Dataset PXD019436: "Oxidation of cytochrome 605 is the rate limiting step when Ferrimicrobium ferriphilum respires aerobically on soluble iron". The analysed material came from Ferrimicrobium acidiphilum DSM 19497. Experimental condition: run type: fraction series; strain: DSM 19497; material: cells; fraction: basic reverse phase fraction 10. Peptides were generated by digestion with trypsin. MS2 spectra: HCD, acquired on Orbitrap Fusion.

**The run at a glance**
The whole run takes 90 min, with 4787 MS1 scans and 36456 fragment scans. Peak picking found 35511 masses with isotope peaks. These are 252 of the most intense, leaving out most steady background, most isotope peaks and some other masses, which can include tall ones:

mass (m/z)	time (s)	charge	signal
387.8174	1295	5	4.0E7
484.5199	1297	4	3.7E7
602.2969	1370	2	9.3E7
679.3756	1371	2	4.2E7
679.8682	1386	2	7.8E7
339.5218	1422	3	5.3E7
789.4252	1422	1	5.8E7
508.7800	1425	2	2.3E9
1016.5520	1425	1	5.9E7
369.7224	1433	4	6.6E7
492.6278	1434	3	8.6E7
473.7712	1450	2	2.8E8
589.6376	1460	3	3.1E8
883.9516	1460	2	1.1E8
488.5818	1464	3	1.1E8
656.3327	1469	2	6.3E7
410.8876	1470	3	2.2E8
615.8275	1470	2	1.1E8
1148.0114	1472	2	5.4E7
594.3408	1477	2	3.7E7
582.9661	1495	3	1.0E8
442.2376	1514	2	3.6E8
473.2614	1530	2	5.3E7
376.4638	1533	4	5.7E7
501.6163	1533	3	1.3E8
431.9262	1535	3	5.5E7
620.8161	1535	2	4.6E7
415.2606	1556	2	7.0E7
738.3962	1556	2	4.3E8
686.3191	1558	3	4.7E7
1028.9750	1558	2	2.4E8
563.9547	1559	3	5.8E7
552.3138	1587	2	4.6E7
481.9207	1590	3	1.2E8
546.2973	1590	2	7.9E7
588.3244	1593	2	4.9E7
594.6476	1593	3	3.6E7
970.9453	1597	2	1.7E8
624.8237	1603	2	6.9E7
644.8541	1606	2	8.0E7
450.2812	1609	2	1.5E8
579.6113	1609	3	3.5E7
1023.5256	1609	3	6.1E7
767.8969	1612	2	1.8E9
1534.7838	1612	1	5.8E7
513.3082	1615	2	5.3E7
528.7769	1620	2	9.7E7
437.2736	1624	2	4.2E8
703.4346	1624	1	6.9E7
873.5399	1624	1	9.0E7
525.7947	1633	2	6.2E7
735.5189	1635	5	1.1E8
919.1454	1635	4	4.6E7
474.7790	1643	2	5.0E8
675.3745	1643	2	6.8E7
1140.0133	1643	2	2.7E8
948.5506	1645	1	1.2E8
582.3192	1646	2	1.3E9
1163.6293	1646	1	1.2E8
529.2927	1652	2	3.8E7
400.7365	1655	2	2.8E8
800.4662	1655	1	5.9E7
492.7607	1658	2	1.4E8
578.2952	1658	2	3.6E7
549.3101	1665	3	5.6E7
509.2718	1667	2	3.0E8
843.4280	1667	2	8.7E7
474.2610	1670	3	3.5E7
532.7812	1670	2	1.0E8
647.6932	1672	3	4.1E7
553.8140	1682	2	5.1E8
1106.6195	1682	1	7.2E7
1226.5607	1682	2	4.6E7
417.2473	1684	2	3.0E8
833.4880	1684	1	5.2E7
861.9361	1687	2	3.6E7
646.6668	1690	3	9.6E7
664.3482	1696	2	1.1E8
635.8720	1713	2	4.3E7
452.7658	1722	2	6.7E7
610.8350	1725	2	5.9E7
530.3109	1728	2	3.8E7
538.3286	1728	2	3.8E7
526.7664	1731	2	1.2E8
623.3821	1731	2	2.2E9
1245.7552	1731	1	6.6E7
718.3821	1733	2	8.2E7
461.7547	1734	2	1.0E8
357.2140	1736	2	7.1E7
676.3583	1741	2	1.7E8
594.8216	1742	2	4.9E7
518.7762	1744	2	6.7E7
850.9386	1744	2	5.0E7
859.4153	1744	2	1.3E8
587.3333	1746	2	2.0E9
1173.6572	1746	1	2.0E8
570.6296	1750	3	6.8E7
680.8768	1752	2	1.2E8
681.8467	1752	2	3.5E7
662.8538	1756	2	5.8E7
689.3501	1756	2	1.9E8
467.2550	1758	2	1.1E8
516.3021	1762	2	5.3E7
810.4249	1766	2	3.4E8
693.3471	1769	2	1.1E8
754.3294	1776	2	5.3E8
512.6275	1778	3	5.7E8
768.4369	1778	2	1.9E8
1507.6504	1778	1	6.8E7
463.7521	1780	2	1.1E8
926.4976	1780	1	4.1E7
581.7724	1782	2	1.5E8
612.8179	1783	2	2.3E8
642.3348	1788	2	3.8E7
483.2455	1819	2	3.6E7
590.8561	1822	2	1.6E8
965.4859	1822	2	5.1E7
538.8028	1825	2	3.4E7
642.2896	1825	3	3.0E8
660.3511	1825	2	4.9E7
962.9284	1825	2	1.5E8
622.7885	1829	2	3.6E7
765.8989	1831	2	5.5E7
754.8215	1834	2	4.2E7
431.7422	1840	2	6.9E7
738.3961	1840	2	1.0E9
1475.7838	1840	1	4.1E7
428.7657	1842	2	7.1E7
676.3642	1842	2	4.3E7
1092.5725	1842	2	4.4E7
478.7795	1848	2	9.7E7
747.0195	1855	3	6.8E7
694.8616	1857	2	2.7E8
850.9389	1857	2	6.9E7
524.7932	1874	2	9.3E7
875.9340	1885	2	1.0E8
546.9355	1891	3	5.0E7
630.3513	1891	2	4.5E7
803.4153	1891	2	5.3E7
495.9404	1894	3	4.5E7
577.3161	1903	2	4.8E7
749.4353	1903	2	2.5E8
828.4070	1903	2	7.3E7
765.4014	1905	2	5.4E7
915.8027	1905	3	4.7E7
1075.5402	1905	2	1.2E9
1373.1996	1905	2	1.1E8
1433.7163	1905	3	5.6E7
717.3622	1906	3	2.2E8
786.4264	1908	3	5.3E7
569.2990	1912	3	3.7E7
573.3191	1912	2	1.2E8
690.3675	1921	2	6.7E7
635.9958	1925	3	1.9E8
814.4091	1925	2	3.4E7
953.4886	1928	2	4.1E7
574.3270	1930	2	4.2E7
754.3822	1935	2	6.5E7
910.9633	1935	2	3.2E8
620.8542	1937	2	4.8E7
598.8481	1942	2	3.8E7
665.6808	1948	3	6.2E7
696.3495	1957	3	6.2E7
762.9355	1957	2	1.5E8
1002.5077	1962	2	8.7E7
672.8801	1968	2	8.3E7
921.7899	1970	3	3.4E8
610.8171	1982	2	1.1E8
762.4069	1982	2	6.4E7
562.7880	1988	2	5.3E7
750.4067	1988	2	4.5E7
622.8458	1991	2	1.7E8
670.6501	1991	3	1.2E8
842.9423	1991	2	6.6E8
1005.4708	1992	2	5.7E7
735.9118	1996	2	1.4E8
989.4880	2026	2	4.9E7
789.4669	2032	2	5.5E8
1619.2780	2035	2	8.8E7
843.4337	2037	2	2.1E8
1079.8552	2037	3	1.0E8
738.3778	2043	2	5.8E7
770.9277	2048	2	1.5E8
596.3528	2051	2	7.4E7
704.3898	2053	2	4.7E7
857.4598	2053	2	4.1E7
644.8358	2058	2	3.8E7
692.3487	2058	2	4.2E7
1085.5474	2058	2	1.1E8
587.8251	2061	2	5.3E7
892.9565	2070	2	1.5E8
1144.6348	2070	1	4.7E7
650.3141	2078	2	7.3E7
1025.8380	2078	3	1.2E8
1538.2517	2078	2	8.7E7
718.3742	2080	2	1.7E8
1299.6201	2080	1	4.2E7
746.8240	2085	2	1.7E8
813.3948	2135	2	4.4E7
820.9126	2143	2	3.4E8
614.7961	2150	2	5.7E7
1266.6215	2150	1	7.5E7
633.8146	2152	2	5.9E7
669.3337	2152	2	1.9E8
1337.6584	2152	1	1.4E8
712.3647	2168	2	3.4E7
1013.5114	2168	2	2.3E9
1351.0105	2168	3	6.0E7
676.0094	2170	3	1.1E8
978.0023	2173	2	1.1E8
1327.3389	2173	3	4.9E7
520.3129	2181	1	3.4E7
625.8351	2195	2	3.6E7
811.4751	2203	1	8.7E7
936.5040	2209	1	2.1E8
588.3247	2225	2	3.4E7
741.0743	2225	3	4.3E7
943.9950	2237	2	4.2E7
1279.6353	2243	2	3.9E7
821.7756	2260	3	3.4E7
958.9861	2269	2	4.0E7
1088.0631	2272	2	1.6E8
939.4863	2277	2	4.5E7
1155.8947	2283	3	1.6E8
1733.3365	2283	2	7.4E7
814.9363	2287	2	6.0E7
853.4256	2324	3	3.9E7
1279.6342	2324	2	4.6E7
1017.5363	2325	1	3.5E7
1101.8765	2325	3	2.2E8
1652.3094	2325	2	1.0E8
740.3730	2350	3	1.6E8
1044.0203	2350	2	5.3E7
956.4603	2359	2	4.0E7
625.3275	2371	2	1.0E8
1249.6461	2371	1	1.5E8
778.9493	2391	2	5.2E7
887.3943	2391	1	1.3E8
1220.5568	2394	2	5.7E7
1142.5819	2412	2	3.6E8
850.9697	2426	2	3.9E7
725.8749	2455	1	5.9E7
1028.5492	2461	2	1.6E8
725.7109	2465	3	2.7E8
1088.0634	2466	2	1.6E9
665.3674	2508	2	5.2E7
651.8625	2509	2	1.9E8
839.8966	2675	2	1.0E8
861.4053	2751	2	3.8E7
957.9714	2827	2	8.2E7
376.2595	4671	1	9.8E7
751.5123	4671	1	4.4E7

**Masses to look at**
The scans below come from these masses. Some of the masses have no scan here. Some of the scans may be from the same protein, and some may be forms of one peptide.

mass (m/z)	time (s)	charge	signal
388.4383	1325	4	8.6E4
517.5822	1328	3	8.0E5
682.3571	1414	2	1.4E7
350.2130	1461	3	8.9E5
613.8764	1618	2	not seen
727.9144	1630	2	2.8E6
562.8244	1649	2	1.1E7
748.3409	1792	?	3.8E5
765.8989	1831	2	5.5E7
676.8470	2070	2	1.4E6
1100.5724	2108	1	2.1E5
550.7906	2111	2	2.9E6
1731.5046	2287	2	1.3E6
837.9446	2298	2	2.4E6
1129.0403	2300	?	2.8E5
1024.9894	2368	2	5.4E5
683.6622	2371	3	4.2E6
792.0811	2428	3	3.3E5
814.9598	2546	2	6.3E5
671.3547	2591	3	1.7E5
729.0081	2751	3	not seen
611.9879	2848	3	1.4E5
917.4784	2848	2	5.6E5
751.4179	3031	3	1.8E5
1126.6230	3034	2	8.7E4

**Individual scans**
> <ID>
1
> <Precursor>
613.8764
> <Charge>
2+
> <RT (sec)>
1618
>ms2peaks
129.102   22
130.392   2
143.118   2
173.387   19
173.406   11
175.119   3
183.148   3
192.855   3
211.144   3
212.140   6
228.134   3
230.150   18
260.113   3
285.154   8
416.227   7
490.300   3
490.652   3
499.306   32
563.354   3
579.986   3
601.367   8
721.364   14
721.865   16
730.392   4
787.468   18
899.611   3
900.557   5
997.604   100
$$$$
Matches:
- TKPLSVIALER (prob. 0.99)
Peak labels: y1 = 175.12 | y5 = 601.37 | y7 = 787.47 | y8 = 900.56 | y9 = 997.60 | y9^2 = 499.31 | y10^2 = 563.35 | b2 = 230.15 | y9-H2O^2 = 490.30 | b2-H2O = 212.14 | PL-CO internal = 183.15 | PL internal = 211.14

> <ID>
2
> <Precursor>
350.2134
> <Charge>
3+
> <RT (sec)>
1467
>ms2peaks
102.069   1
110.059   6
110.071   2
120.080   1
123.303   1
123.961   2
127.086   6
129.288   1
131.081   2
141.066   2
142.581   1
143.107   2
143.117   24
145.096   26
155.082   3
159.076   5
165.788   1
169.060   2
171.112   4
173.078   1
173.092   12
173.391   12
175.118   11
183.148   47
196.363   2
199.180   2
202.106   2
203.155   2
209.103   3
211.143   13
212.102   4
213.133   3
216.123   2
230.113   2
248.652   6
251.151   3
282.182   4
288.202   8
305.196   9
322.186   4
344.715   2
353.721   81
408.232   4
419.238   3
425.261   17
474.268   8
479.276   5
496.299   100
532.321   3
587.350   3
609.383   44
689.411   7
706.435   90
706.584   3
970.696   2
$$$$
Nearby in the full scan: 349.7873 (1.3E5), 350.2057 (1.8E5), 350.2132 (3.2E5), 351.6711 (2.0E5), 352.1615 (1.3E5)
Matches:
- ATGLPIAHIR (prob. 0.99)
Peak labels: y1 = 175.12 | y2 = 288.20 | y3 = 425.26 | y3^2 = 213.13 | y4 = 496.30 | y4^2 = 248.65 | y5 = 609.38 | y5^2 = 305.20 | y6 = 706.44 | y6^2 = 353.72 | b2 = 173.09 | b3 = 230.11 | y3-NH3 = 408.23 | y4-NH3 = 479.28 | y6-NH3 = 689.41 | b2-H2O = 155.08 | b3-H2O = 212.10 | a2 = 145.10 | TG-CO internal = 131.08 | TG-H2O internal = 141.07 | GL-CO internal = 143.12 | TG internal = 159.08 | GL internal = 171.11 | LP-CO internal = 183.15 | AH internal = 209.10 | LP internal = 211.14 | HI internal = 251.15 | PIA internal = 282.18 | IAH internal = 322.19 | PIAH internal = 419.24 | PIAHI internal = 532.32 | immonium H = 110.07

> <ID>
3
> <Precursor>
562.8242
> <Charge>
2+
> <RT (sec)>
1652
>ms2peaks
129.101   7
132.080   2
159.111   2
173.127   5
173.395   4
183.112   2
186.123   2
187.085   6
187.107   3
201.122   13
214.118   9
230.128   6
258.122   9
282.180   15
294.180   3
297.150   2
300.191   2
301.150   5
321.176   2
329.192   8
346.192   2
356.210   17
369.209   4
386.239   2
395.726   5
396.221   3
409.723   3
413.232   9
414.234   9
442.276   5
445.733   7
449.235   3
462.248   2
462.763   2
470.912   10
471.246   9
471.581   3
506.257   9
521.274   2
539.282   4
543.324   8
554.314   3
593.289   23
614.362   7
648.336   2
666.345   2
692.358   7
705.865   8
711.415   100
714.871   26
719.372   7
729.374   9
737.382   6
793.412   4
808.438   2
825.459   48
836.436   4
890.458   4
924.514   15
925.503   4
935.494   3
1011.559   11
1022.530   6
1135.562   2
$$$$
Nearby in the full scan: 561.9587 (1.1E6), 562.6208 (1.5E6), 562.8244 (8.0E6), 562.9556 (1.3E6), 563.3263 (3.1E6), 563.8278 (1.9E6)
Matches:
- LSVNPATLGPR (prob. 0.99)
Peak labels: y3 = 329.19 | y4 = 442.28 | y5 = 543.32 | y6 = 614.36 | y7 = 711.42 | y7^2 = 356.21 | y8 = 825.46 | y8^2 = 413.23 | y9 = 924.51 | y9^2 = 462.76 | y10 = 1011.56 | b2 = 201.12 | b3 = 300.19 | b4 = 414.23 | y8-NH3 = 808.44 | b2-H2O = 183.11 | b3-H2O = 282.18 | b4-H2O = 396.22 | b7-NH3 = 666.35 | a2 = 173.13 | a4 = 386.24 | parent-NH3^2 = 554.31 | SV-CO internal = 159.11 | VN-CO internal = 186.12 | SV internal = 187.11 | VN internal = 214.12 | SVN internal = 301.15
Likely also present: AWPPVTGSPTVSGGASSK (3+, m/z 562.62): b2 = 258.12 | y3 = 321.18 | y5 = 449.24 | y6 = 506.26 | y7 = 593.29 | y8 = 692.36 | y10 = 890.46 | y13 = 1135.56

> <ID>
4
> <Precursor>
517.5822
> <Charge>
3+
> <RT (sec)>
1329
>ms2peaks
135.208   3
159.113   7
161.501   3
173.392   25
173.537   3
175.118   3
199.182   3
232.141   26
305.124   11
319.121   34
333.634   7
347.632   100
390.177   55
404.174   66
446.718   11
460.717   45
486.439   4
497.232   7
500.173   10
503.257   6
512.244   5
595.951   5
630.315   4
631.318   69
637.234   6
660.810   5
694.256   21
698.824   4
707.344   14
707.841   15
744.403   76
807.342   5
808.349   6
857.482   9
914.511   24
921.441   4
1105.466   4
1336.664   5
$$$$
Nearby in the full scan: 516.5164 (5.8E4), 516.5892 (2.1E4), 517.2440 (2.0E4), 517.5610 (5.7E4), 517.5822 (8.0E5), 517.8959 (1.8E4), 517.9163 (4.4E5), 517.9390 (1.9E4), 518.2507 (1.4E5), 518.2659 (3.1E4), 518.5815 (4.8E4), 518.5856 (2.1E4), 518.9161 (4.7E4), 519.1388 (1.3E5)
Matches:
- HC[Carbamidomethyl]MAHGILLGNDGR (prob. 0.99)
Peak labels: y1 = 175.12 | y2 = 232.14 | y6 = 631.32 | y7 = 744.40 | y8 = 857.48 | y9 = 914.51 | y13^2 = 707.34 | b4 = 500.17 | b5 = 637.23 | b5^2 = 319.12 | b6 = 694.26 | b6^2 = 347.63 | b7 = 807.34 | b7^2 = 404.17 | b8^2 = 460.72 | y13-NH3^2 = 698.82 | y13^2 13C = 707.84

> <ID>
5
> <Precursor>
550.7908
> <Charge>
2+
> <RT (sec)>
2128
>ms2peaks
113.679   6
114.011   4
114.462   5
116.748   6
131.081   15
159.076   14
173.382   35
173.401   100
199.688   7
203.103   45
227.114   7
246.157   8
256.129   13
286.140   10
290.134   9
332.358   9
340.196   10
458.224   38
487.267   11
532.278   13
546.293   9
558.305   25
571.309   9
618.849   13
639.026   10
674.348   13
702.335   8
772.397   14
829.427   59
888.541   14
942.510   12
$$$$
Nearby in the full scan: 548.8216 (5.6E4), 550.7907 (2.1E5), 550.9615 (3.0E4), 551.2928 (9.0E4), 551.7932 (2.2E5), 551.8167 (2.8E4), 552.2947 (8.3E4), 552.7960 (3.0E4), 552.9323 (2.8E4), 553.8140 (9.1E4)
Matches:
- SALGDVAFLAH (prob. 0.99)
Peak labels: y2 = 227.11 | y3 = 340.20 | y4 = 487.27 | y5 = 558.31 | y7 = 772.40 | y8 = 829.43 | y9 = 942.51 | b2 = 159.08 | a2 = 131.08 | LGD internal = 286.14

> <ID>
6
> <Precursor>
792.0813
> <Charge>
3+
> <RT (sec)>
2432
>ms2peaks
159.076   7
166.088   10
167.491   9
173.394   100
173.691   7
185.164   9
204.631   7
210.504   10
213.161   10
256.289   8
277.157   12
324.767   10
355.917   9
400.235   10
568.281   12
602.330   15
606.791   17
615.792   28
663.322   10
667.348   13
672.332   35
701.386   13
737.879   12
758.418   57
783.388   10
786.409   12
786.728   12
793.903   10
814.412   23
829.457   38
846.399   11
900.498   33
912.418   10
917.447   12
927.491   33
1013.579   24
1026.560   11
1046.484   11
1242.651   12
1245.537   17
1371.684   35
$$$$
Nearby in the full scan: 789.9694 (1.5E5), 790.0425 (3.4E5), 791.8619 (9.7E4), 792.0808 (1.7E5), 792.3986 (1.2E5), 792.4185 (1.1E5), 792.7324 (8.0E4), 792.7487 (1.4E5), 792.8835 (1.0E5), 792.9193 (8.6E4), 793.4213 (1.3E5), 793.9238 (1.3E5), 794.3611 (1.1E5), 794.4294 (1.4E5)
Matches:
- AGTVEM[Oxidation]AAVAETTLLAAGVTTAGPR (prob. 0.90)
Peak labels: y4 = 400.24 | y6 = 602.33 | y7 = 701.39 | y8 = 758.42 | y9 = 829.46 | y10 = 900.50 | y11 = 1013.58 | b9 = 846.40 | b10 = 917.45 | b11 = 1046.48 | parent-NH3^3 = 786.41

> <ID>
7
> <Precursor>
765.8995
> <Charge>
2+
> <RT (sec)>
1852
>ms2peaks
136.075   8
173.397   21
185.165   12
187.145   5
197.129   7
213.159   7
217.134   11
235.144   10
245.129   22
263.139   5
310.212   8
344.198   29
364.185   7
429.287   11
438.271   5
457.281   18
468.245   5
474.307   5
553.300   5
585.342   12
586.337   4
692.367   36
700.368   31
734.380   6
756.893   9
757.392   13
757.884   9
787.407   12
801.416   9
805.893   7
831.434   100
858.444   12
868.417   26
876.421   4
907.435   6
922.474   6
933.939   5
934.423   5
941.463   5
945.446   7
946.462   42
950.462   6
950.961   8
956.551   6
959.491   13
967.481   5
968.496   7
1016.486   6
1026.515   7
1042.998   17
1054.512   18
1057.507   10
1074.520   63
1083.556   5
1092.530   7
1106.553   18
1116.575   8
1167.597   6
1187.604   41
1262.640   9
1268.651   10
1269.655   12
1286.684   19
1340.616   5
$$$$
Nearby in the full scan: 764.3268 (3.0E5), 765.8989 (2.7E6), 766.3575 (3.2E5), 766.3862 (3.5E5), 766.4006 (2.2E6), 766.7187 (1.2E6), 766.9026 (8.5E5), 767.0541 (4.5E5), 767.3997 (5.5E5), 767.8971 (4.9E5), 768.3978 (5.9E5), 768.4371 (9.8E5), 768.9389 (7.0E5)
Matches:
- FPVIQDPSGTNSLR (prob. 0.99)
Peak labels: y7 = 734.38 | y8 = 831.43 | y9 = 946.46 | y10 = 1074.52 | y11 = 1187.60 | y12 = 1286.68 | y13^2 = 692.37 | b2 = 245.13 | b3 = 344.20 | b4 = 457.28 | b5 = 585.34 | b6 = 700.37 | y12-NH3 = 1269.66 | a2 = 217.13 | a4 = 429.29 | parent-H2O^2 = 756.89 | parent-NH3^2 = 757.39 | VI-CO internal = 185.17 | PV internal = 197.13 | VI internal = 213.16 | PVI internal = 310.21 | PVIQ internal = 438.27 | PVIQD internal = 553.30

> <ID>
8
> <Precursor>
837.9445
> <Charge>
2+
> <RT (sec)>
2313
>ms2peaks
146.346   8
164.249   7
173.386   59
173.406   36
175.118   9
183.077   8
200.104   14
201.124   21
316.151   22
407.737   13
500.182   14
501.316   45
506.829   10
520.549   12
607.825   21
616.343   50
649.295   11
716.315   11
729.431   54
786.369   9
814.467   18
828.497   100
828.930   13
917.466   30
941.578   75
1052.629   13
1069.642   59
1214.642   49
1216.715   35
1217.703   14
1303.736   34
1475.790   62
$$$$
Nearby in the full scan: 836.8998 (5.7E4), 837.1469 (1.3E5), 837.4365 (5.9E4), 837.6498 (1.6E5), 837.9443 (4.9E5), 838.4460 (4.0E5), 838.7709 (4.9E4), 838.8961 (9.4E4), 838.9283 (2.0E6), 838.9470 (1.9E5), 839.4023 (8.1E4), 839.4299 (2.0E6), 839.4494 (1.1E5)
Matches:
- AQGDSFQIVIDGGLVR (prob. 0.99)
Peak labels: y1 = 175.12 | y5 = 501.32 | y6 = 616.34 | y7 = 729.43 | y8 = 828.50 | y9 = 941.58 | y10 = 1069.64 | y11 = 1216.72 | y12 = 1303.74 | y14 = 1475.79 | b2 = 200.10 | b2-NH3 = 183.08

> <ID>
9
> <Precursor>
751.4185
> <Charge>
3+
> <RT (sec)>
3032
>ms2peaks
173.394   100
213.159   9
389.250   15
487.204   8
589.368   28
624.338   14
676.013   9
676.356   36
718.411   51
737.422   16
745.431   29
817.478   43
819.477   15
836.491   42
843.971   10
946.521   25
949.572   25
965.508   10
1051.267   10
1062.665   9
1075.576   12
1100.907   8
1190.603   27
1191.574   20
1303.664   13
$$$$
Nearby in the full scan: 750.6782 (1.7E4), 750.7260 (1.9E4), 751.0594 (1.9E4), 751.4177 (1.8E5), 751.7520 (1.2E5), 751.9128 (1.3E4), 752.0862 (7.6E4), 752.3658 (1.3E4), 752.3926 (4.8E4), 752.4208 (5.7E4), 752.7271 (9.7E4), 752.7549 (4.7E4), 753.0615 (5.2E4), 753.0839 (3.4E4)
Matches:
- VIANPELVLLDEEVESLTLR (prob. 0.99)
Peak labels: y3 = 389.25 | y5 = 589.37 | y6 = 718.41 | y7 = 817.48 | y8 = 946.52 | y9 = 1075.58 | y10 = 1190.60 | y11 = 1303.66 | b2 = 213.16 | b6 = 624.34 | b7 = 737.42 | b8 = 836.49 | b9 = 949.57 | b10 = 1062.67 | LDEE internal = 487.20

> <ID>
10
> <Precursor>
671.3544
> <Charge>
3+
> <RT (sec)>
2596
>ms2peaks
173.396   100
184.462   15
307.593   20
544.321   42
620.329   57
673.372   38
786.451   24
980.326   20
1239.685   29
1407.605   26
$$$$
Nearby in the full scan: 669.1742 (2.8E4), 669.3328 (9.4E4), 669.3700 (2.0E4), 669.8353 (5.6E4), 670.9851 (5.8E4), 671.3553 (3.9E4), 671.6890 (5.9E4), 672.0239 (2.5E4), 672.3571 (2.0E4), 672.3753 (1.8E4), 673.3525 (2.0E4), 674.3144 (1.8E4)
Matches:
- GEVLAAMTPLNELEANIAR (prob. 0.60)
- anything else (prob. 0.40)
Peak labels: y5 = 544.32 | y6 = 673.37 | y7 = 786.45 | y11 = 1239.69 | y11^2 = 620.33

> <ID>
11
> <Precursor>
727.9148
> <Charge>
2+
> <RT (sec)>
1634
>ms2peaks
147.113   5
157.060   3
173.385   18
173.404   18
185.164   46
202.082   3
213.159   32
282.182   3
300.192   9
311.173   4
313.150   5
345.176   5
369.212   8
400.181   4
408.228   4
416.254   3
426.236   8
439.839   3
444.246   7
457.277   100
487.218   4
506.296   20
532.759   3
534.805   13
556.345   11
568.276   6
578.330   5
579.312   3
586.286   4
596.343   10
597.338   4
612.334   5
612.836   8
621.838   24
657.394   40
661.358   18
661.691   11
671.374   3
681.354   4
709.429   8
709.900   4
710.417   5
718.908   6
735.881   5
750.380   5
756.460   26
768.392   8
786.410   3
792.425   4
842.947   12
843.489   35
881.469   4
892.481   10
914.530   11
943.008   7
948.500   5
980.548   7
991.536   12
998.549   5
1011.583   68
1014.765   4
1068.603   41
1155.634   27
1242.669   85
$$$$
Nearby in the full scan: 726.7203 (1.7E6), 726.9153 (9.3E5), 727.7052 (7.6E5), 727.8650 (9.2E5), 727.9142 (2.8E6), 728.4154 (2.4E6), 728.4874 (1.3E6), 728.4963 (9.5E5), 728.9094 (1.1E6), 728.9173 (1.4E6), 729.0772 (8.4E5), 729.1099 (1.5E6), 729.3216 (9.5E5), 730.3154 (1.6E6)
Matches:
- LVSSGPASVTVPNVK (prob. 0.99)
Peak labels: y1 = 147.11 | y4 = 457.28 | y5 = 556.35 | y6 = 657.39 | y7 = 756.46 | y8 = 843.49 | y9 = 914.53 | y10 = 1011.58 | y10^2 = 506.30 | y11 = 1068.60 | y11^2 = 534.81 | y12 = 1155.63 | y13 = 1242.67 | y13^2 = 621.84 | y14^2 = 671.37 | b2 = 213.16 | b3 = 300.19 | b5 = 444.25 | b7 = 612.33 | b11 = 998.55 | y13-H2O^2 = 612.84 | b3-H2O = 282.18 | b4-H2O = 369.21 | b5-H2O = 426.24 | b8-H2O = 681.35 | b10-H2O = 881.47 | b11-H2O = 980.55 | a2 = 185.16 | parent-H2O^2 = 718.91 | VPN internal = 311.17 | SGPA internal = 313.15

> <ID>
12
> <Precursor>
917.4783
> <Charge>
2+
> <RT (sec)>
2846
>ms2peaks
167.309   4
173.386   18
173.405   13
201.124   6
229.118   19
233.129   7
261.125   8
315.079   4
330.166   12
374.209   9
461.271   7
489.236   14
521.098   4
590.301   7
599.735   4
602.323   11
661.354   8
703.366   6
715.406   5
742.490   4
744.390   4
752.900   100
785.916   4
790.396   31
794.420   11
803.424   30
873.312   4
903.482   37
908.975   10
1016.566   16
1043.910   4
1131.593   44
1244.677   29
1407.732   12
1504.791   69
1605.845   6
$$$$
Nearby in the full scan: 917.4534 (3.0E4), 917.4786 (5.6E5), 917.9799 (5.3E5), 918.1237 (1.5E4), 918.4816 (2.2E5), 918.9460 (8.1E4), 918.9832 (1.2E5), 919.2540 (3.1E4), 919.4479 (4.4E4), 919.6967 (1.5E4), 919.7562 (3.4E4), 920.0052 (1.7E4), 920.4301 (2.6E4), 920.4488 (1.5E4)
Matches:
- DLTPYLDLIEAETNVK (prob. 0.99)
Peak labels: y4 = 461.27 | y6 = 661.35 | y7 = 790.40 | y8 = 903.48 | y9 = 1016.57 | y10 = 1131.59 | y11 = 1244.68 | y12 = 1407.73 | y13 = 1504.79 | y13^2 = 752.90 | y14 = 1605.85 | y14^2 = 803.42 | b2 = 229.12 | b3 = 330.17 | b6 = 703.37 | y13-NH3^2 = 744.39 | y14-H2O^2 = 794.42 | a2 = 201.12 | parent-NH3^2 = 908.98 | PY-CO internal = 233.13 | PY internal = 261.13 | PYL internal = 374.21 | PYLD internal = 489.24 | PYLDL internal = 602.32 | PYLDLI internal = 715.41

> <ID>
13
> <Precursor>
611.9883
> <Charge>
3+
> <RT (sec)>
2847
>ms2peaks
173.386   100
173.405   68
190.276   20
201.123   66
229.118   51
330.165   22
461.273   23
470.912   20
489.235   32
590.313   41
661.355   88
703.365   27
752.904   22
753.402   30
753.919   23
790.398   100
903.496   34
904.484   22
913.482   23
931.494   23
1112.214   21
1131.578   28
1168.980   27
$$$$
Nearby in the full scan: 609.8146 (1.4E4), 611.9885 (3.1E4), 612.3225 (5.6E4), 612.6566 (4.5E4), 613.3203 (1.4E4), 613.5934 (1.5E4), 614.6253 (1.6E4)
Same neutral mass as scan 12, at another charge and at about the same time. Shared peaks include that scan's b3, b6, y4, y6, y7, y8, y10 and y13^2.
Matches:
- DLTPYLDLIEAETNVK (prob. 0.99)
Peak labels: y4 = 461.27 | y5 = 590.31 | y6 = 661.36 | y7 = 790.40 | y8 = 903.50 | y10 = 1131.58 | y13^2 = 752.90 | b2 = 229.12 | b3 = 330.17 | b6 = 703.37 | b8 = 931.49 | b8-H2O = 913.48 | a2 = 201.12 | PYLD internal = 489.24 | y13^2 13C = 753.40

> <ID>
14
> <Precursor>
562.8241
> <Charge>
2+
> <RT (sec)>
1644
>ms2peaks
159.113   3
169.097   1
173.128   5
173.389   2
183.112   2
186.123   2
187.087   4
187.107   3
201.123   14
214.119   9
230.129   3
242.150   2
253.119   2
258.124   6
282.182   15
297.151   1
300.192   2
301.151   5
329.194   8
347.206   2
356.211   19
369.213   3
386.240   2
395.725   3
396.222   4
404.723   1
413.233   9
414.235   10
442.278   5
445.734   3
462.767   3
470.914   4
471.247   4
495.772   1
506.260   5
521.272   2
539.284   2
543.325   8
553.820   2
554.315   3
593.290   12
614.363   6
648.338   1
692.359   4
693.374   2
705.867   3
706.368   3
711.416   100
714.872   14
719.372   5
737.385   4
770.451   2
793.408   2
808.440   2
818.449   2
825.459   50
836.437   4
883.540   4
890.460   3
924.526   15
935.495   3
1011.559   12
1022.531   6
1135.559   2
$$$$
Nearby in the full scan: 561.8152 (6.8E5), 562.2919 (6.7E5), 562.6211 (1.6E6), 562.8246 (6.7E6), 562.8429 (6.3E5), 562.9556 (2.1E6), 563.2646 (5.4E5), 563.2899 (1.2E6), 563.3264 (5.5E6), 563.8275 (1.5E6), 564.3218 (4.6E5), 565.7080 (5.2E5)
Same precursor as scan 3 and at about the same time. Recurring here: that scan's y6, y7, y7^2, y8, y8^2, y9, y9^2 and y10.
Matches:
- LSVNPATLGPR (prob. 0.99)
Peak labels: y3 = 329.19 | y4 = 442.28 | y5 = 543.33 | y6 = 614.36 | y7 = 711.42 | y7^2 = 356.21 | y8 = 825.46 | y8^2 = 413.23 | y9 = 924.53 | y9^2 = 462.77 | y10 = 1011.56 | b2 = 201.12 | b3 = 300.19 | b4 = 414.24 | y7-H2O^2 = 347.21 | y8-NH3 = 808.44 | y8-NH3^2 = 404.72 | b2-H2O = 183.11 | b3-H2O = 282.18 | b4-H2O = 396.22 | a2 = 173.13 | a4 = 386.24 | parent-H2O^2 = 553.82 | parent-NH3^2 = 554.32 | SV-CO internal = 159.11 | PA internal = 169.10 | VN-CO internal = 186.12 | SV internal = 187.11 | VN internal = 214.12 | SVN internal = 301.15 | TLGP internal = 369.21
Likely also present: AWPPVTGSPTVSGGASSK (3+, m/z 562.62): b2 = 258.12 | y6 = 506.26 | y7 = 593.29 | y8 = 692.36 | y9 = 793.41 | y10 = 890.46 | y13 = 1135.56

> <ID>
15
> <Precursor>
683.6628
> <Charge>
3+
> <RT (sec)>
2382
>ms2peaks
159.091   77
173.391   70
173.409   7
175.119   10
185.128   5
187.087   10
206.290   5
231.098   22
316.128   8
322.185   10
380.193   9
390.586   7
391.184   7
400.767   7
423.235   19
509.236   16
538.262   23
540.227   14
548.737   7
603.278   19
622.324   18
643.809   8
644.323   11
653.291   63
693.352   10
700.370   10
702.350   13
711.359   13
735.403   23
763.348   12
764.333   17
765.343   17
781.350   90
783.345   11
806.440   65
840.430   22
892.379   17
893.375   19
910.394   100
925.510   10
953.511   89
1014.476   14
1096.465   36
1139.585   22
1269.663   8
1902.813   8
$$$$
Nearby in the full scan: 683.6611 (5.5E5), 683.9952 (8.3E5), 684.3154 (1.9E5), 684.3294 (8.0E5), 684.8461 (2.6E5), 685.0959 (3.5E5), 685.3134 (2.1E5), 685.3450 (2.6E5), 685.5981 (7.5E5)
Matches:
- LEHEILAFWEQDDTFR (prob. 0.99)
Peak labels: y1 = 175.12 | y2 = 322.19 | y3 = 423.24 | y4 = 538.26 | y5 = 653.29 | y6 = 781.35 | y7 = 910.39 | y8 = 1096.47 | y8^2 = 548.74 | b3 = 380.19 | b4 = 509.24 | b5 = 622.32 | b6 = 735.40 | b7 = 806.44 | b8 = 953.51 | b9 = 1139.59 | y7-H2O = 892.38 | y7-NH3 = 893.38 | y8-NH3^2 = 540.23 | a8 = 925.51 | LA internal = 185.13 | WE internal = 316.13 | immonium W = 159.09

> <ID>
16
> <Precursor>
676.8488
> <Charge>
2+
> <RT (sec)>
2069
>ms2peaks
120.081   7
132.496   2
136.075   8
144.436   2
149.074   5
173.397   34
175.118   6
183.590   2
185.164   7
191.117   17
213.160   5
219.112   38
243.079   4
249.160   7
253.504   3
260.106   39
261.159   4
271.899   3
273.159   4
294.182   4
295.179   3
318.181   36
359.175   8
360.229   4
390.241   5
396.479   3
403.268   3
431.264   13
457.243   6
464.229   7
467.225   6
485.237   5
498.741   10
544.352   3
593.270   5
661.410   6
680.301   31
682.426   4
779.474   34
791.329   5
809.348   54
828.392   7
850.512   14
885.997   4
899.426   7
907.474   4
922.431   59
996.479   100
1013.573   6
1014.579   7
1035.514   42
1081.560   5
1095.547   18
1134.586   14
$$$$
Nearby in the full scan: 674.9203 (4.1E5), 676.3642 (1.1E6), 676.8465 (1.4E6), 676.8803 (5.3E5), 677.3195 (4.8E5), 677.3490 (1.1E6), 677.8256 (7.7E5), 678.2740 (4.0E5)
Matches:
- AFVLIESEMASR (prob. 0.99)
Peak labels: y1 = 175.12 | y4 = 464.23 | y5 = 593.27 | y6 = 680.30 | y7 = 809.35 | y8 = 922.43 | y9 = 1035.51 | y10 = 1134.59 | b2 = 219.11 | b3 = 318.18 | b4 = 431.26 | b5 = 544.35 | y7-H2O = 791.33 | a2 = 191.12 | a4 = 403.27 | VL-CO internal = 185.16 | VL internal = 213.16 | FVL internal = 360.23 | immonium F = 120.08
Likely also present: MQVPAVFDYER (2+, m/z 677.83): b2 = 260.11 | b3 = 359.18 | y3 = 467.23 | y6 = 828.39 | y7 = 899.43 | y8 = 996.48 | y9 = 1095.55

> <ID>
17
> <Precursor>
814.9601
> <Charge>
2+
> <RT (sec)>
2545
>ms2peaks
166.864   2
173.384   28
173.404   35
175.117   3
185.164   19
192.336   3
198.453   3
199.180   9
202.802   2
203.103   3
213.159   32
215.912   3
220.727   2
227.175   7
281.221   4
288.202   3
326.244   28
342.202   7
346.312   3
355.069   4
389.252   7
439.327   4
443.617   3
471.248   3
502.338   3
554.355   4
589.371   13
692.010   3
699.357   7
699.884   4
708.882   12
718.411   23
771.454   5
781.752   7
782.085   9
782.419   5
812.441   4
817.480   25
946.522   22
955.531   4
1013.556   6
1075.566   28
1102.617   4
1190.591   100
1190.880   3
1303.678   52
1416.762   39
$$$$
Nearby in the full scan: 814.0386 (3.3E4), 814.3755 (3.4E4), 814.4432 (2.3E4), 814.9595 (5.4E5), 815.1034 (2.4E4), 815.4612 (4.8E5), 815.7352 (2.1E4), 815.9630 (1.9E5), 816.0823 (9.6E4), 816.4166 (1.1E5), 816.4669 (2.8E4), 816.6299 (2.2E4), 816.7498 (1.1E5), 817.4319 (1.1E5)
Against scan 9, this peptide measures about 623.33 Da lighter. Recurring here: scan 9's y3, y5, y6, y7, y8, y9, y10 and y11. Moved by the same mass: that scan's b8 to 213.16 (b2 here), b9 to 326.24 (b3 here), b10 to 439.33 (b4 here).
Matches:
- LVLLDEEVESLTLR (prob. 0.99)
Peak labels: y1 = 175.12 | y2 = 288.20 | y3 = 389.25 | y4 = 502.34 | y5 = 589.37 | y6 = 718.41 | y7 = 817.48 | y8 = 946.52 | y9 = 1075.57 | y10 = 1190.59 | y11 = 1303.68 | y12 = 1416.76 | y12^2 = 708.88 | b2 = 213.16 | b3 = 326.24 | b4 = 439.33 | b5 = 554.36 | b7 = 812.44 | y12-H2O^2 = 699.88 | a2 = 185.16 | LL-CO internal = 199.18 | LL internal = 227.18 | LLD internal = 342.20 | LLDE internal = 471.25

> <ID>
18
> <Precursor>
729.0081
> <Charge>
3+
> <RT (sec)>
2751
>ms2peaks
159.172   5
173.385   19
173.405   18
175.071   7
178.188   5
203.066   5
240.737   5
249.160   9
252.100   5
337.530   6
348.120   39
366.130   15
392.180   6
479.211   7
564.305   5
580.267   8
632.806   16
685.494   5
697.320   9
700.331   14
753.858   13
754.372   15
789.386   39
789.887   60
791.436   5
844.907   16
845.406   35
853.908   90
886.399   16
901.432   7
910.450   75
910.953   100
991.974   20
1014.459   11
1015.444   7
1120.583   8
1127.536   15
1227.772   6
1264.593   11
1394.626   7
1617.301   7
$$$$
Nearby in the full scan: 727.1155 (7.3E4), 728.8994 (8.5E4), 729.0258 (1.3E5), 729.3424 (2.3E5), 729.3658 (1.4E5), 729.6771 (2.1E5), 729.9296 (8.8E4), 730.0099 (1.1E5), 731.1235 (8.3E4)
Matches:
- DSYLEALQ[Deamidated]HLQADFENYK (prob. 0.98)
Peak labels: y5 = 700.33 | y7 = 886.40 | y8 = 1014.46 | y9 = 1127.54 | y10 = 1264.59 | y10^2 = 632.81 | y11^2 = 697.32 | y12^2 = 753.86 | y13^2 = 789.39 | y14^2 = 853.91 | y15^2 = 910.45 | y16^2 = 991.97 | b2 = 203.07 | b3 = 366.13 | b4 = 479.21 | y14-H2O^2 = 844.91 | y14-NH3^2 = 845.41 | y15-H2O^2 = 901.43 | b3-H2O = 348.12 | a2 = 175.07 | y13^2 13C = 789.89 | y15^2 13C = 910.95

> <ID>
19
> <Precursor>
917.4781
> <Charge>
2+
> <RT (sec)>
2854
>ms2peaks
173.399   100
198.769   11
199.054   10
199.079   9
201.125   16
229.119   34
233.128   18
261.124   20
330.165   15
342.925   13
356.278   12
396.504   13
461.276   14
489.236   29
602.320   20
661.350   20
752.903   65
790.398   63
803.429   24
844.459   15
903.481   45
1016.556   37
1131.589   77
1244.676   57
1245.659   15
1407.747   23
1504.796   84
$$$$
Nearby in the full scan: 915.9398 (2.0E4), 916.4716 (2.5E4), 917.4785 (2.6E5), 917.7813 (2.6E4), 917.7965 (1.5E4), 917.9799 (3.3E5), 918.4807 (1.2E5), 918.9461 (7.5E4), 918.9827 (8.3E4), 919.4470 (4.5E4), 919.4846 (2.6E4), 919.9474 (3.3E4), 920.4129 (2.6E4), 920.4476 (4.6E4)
Same precursor as scan 12 and at about the same time. Recurring here: that scan's y8, y9, y10, y11, y12, y13, y13^2 and y14^2.
Matches:
- DLTPYLDLIEAETNVK (prob. 0.99)
Peak labels: y4 = 461.28 | y6 = 661.35 | y7 = 790.40 | y8 = 903.48 | y9 = 1016.56 | y10 = 1131.59 | y11 = 1244.68 | y12 = 1407.75 | y13 = 1504.80 | y13^2 = 752.90 | y14^2 = 803.43 | b2 = 229.12 | b3 = 330.17 | a2 = 201.13 | PY-CO internal = 233.13 | PY internal = 261.12 | PYLD internal = 489.24 | PYLDL internal = 602.32

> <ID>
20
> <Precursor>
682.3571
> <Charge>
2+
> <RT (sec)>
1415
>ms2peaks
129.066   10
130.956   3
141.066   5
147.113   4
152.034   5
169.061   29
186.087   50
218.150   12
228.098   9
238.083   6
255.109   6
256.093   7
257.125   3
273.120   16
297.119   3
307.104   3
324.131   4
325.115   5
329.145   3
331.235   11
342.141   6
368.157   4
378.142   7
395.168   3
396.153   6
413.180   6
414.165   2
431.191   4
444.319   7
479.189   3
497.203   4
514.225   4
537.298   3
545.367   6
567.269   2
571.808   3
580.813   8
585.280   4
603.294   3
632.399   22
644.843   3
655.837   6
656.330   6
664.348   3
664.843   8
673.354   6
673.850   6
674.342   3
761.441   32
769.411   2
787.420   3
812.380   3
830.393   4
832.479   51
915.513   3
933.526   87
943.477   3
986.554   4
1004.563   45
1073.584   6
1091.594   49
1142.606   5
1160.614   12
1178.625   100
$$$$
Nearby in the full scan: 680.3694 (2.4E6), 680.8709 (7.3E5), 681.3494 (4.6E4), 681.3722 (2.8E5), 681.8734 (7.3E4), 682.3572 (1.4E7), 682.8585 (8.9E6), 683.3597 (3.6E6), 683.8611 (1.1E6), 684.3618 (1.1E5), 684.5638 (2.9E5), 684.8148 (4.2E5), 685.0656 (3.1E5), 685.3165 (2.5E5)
Matches:
- GQSSATAESTLLAK (prob. 0.99)
Peak labels: y1 = 147.11 | y2 = 218.15 | y3 = 331.24 | y4 = 444.32 | y5 = 545.37 | y6 = 632.40 | y7 = 761.44 | y8 = 832.48 | y9 = 933.53 | y10 = 1004.56 | y11 = 1091.59 | y12 = 1178.63 | b2 = 186.09 | b3 = 273.12 | b5 = 431.19 | y9-H2O = 915.51 | y10-H2O = 986.55 | y11-H2O = 1073.58 | y11-H2O^2 = 537.30 | y12-H2O = 1160.61 | y12-H2O^2 = 580.81 | y13-H2O^2 = 644.84 | b2-NH3 = 169.06 | b3-H2O = 255.11 | b3-NH3 = 256.09 | b4-H2O = 342.14 | b5-H2O = 413.18 | b5-NH3 = 414.17 | b6-H2O = 514.23 | parent-H2O^2 = 673.35 | parent-NH3^2 = 673.85

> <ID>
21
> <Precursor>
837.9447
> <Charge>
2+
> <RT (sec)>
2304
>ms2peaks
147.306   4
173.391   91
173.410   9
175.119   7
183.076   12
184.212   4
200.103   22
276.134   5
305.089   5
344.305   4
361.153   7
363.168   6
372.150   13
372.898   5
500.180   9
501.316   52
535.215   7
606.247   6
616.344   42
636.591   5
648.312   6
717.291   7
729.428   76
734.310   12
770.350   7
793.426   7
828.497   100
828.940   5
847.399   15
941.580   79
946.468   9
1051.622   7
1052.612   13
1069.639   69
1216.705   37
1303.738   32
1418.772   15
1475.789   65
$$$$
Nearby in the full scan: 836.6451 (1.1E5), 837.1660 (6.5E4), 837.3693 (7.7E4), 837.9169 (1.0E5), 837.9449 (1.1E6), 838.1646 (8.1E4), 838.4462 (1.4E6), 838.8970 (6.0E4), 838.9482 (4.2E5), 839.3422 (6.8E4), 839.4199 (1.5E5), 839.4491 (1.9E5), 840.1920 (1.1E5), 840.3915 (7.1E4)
The same precursor as scan 8 and at about the same time. Recurring here: scan 8's y6, y7, y8, y9, y10, y11, y12 and y14.
Matches:
- AQGDSFQIVIDGGLVR (prob. 0.99)
Peak labels: y1 = 175.12 | y5 = 501.32 | y6 = 616.34 | y7 = 729.43 | y8 = 828.50 | y9 = 941.58 | y10 = 1069.64 | y11 = 1216.71 | y12 = 1303.74 | y13 = 1418.77 | y14 = 1475.79 | b2 = 200.10 | b4 = 372.15 | b6 = 606.25 | b7 = 734.31 | b8 = 847.40 | b9 = 946.47 | y10-H2O = 1051.62 | y10-NH3 = 1052.61 | y15-H2O^2 = 793.43 | b2-NH3 = 183.08 | b7-NH3 = 717.29 | parent-H2O^2 = 828.94 | FQ internal = 276.13 | SFQ internal = 363.17

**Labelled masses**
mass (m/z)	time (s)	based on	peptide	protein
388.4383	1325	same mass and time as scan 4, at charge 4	HC[Carbamidomethyl]MAHGILLGNDGR	ileS
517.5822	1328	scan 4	HC[Carbamidomethyl]MAHGILLGNDGR	ileS
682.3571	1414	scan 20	GQSSATAESTLLAK	pknB1
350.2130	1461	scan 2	ATGLPIAHIR	smc1
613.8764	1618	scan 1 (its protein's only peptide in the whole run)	TKPLSVIALER	mfd (rests on one peptide)
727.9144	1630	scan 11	LVSSGPASVTVPNVK	pknB1
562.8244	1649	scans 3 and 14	LSVNPATLGPR	ileS
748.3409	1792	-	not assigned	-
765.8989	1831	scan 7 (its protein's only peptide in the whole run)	FPVIQDPSGTNSLR	cycY (rests on one peptide)
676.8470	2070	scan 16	AFVLIESEMASR	smc1
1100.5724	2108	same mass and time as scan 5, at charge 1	SALGDVAFLAH	atpC
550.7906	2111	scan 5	SALGDVAFLAH	atpC
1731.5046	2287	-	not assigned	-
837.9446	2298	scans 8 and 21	AQGDSFQIVIDGGLVR	atpC
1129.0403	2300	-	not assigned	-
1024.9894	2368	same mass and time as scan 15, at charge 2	LEHEILAFWEQDDTFR	ileS
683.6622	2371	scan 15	LEHEILAFWEQDDTFR	ileS
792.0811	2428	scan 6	AGTVEM[Oxidation]AAVAETTLLAAGVTTAGPR	pknB1
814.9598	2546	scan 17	LVLLDEEVESLTLR	atpC
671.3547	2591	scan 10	GEVLAAMTPLNELEANIAR (uncertain)	smc1, if the peptide is right
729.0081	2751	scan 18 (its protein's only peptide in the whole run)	DSYLEALQ[Deamidated]HLQADFENYK	grpE (rests on one peptide)
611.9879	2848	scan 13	DLTPYLDLIEAETNVK	ileS
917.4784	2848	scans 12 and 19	DLTPYLDLIEAETNVK	ileS
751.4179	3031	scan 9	VIANPELVLLDEEVESLTLR	atpC
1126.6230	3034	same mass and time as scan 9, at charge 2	VIANPELVLLDEEVESLTLR	atpC

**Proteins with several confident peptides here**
- Scans 2 and 16: 2 peptides of Chromosome partition protein Smc (smc1, A0A0D8FW87). These scans cover residues 875-884 and 949-960 of its 1128 residues. Scan 10 may belong here too.
- Scans 3, 4, 12, 13, 14, 15 and 19: 4 peptides of Isoleucine--tRNA ligase (ileS, A0A0D8FWJ5). These scans cover residues 22-37, 609-622, 869-884 and 900-910 of its 1070 residues.
- Scans 5, 8, 9, 17 and 21: 4 peptides of ATP synthase epsilon chain (atpC, A0A0D8FWQ8). These scans cover residues 9-39 and 57-72 of its 130 residues.
- Scans 6, 11 and 20: 3 peptides of non-specific serine/threonine protein kinase (pknB1, A0A0D8FTE6). These scans cover residues 282-306 and 431-459 of its 660 residues.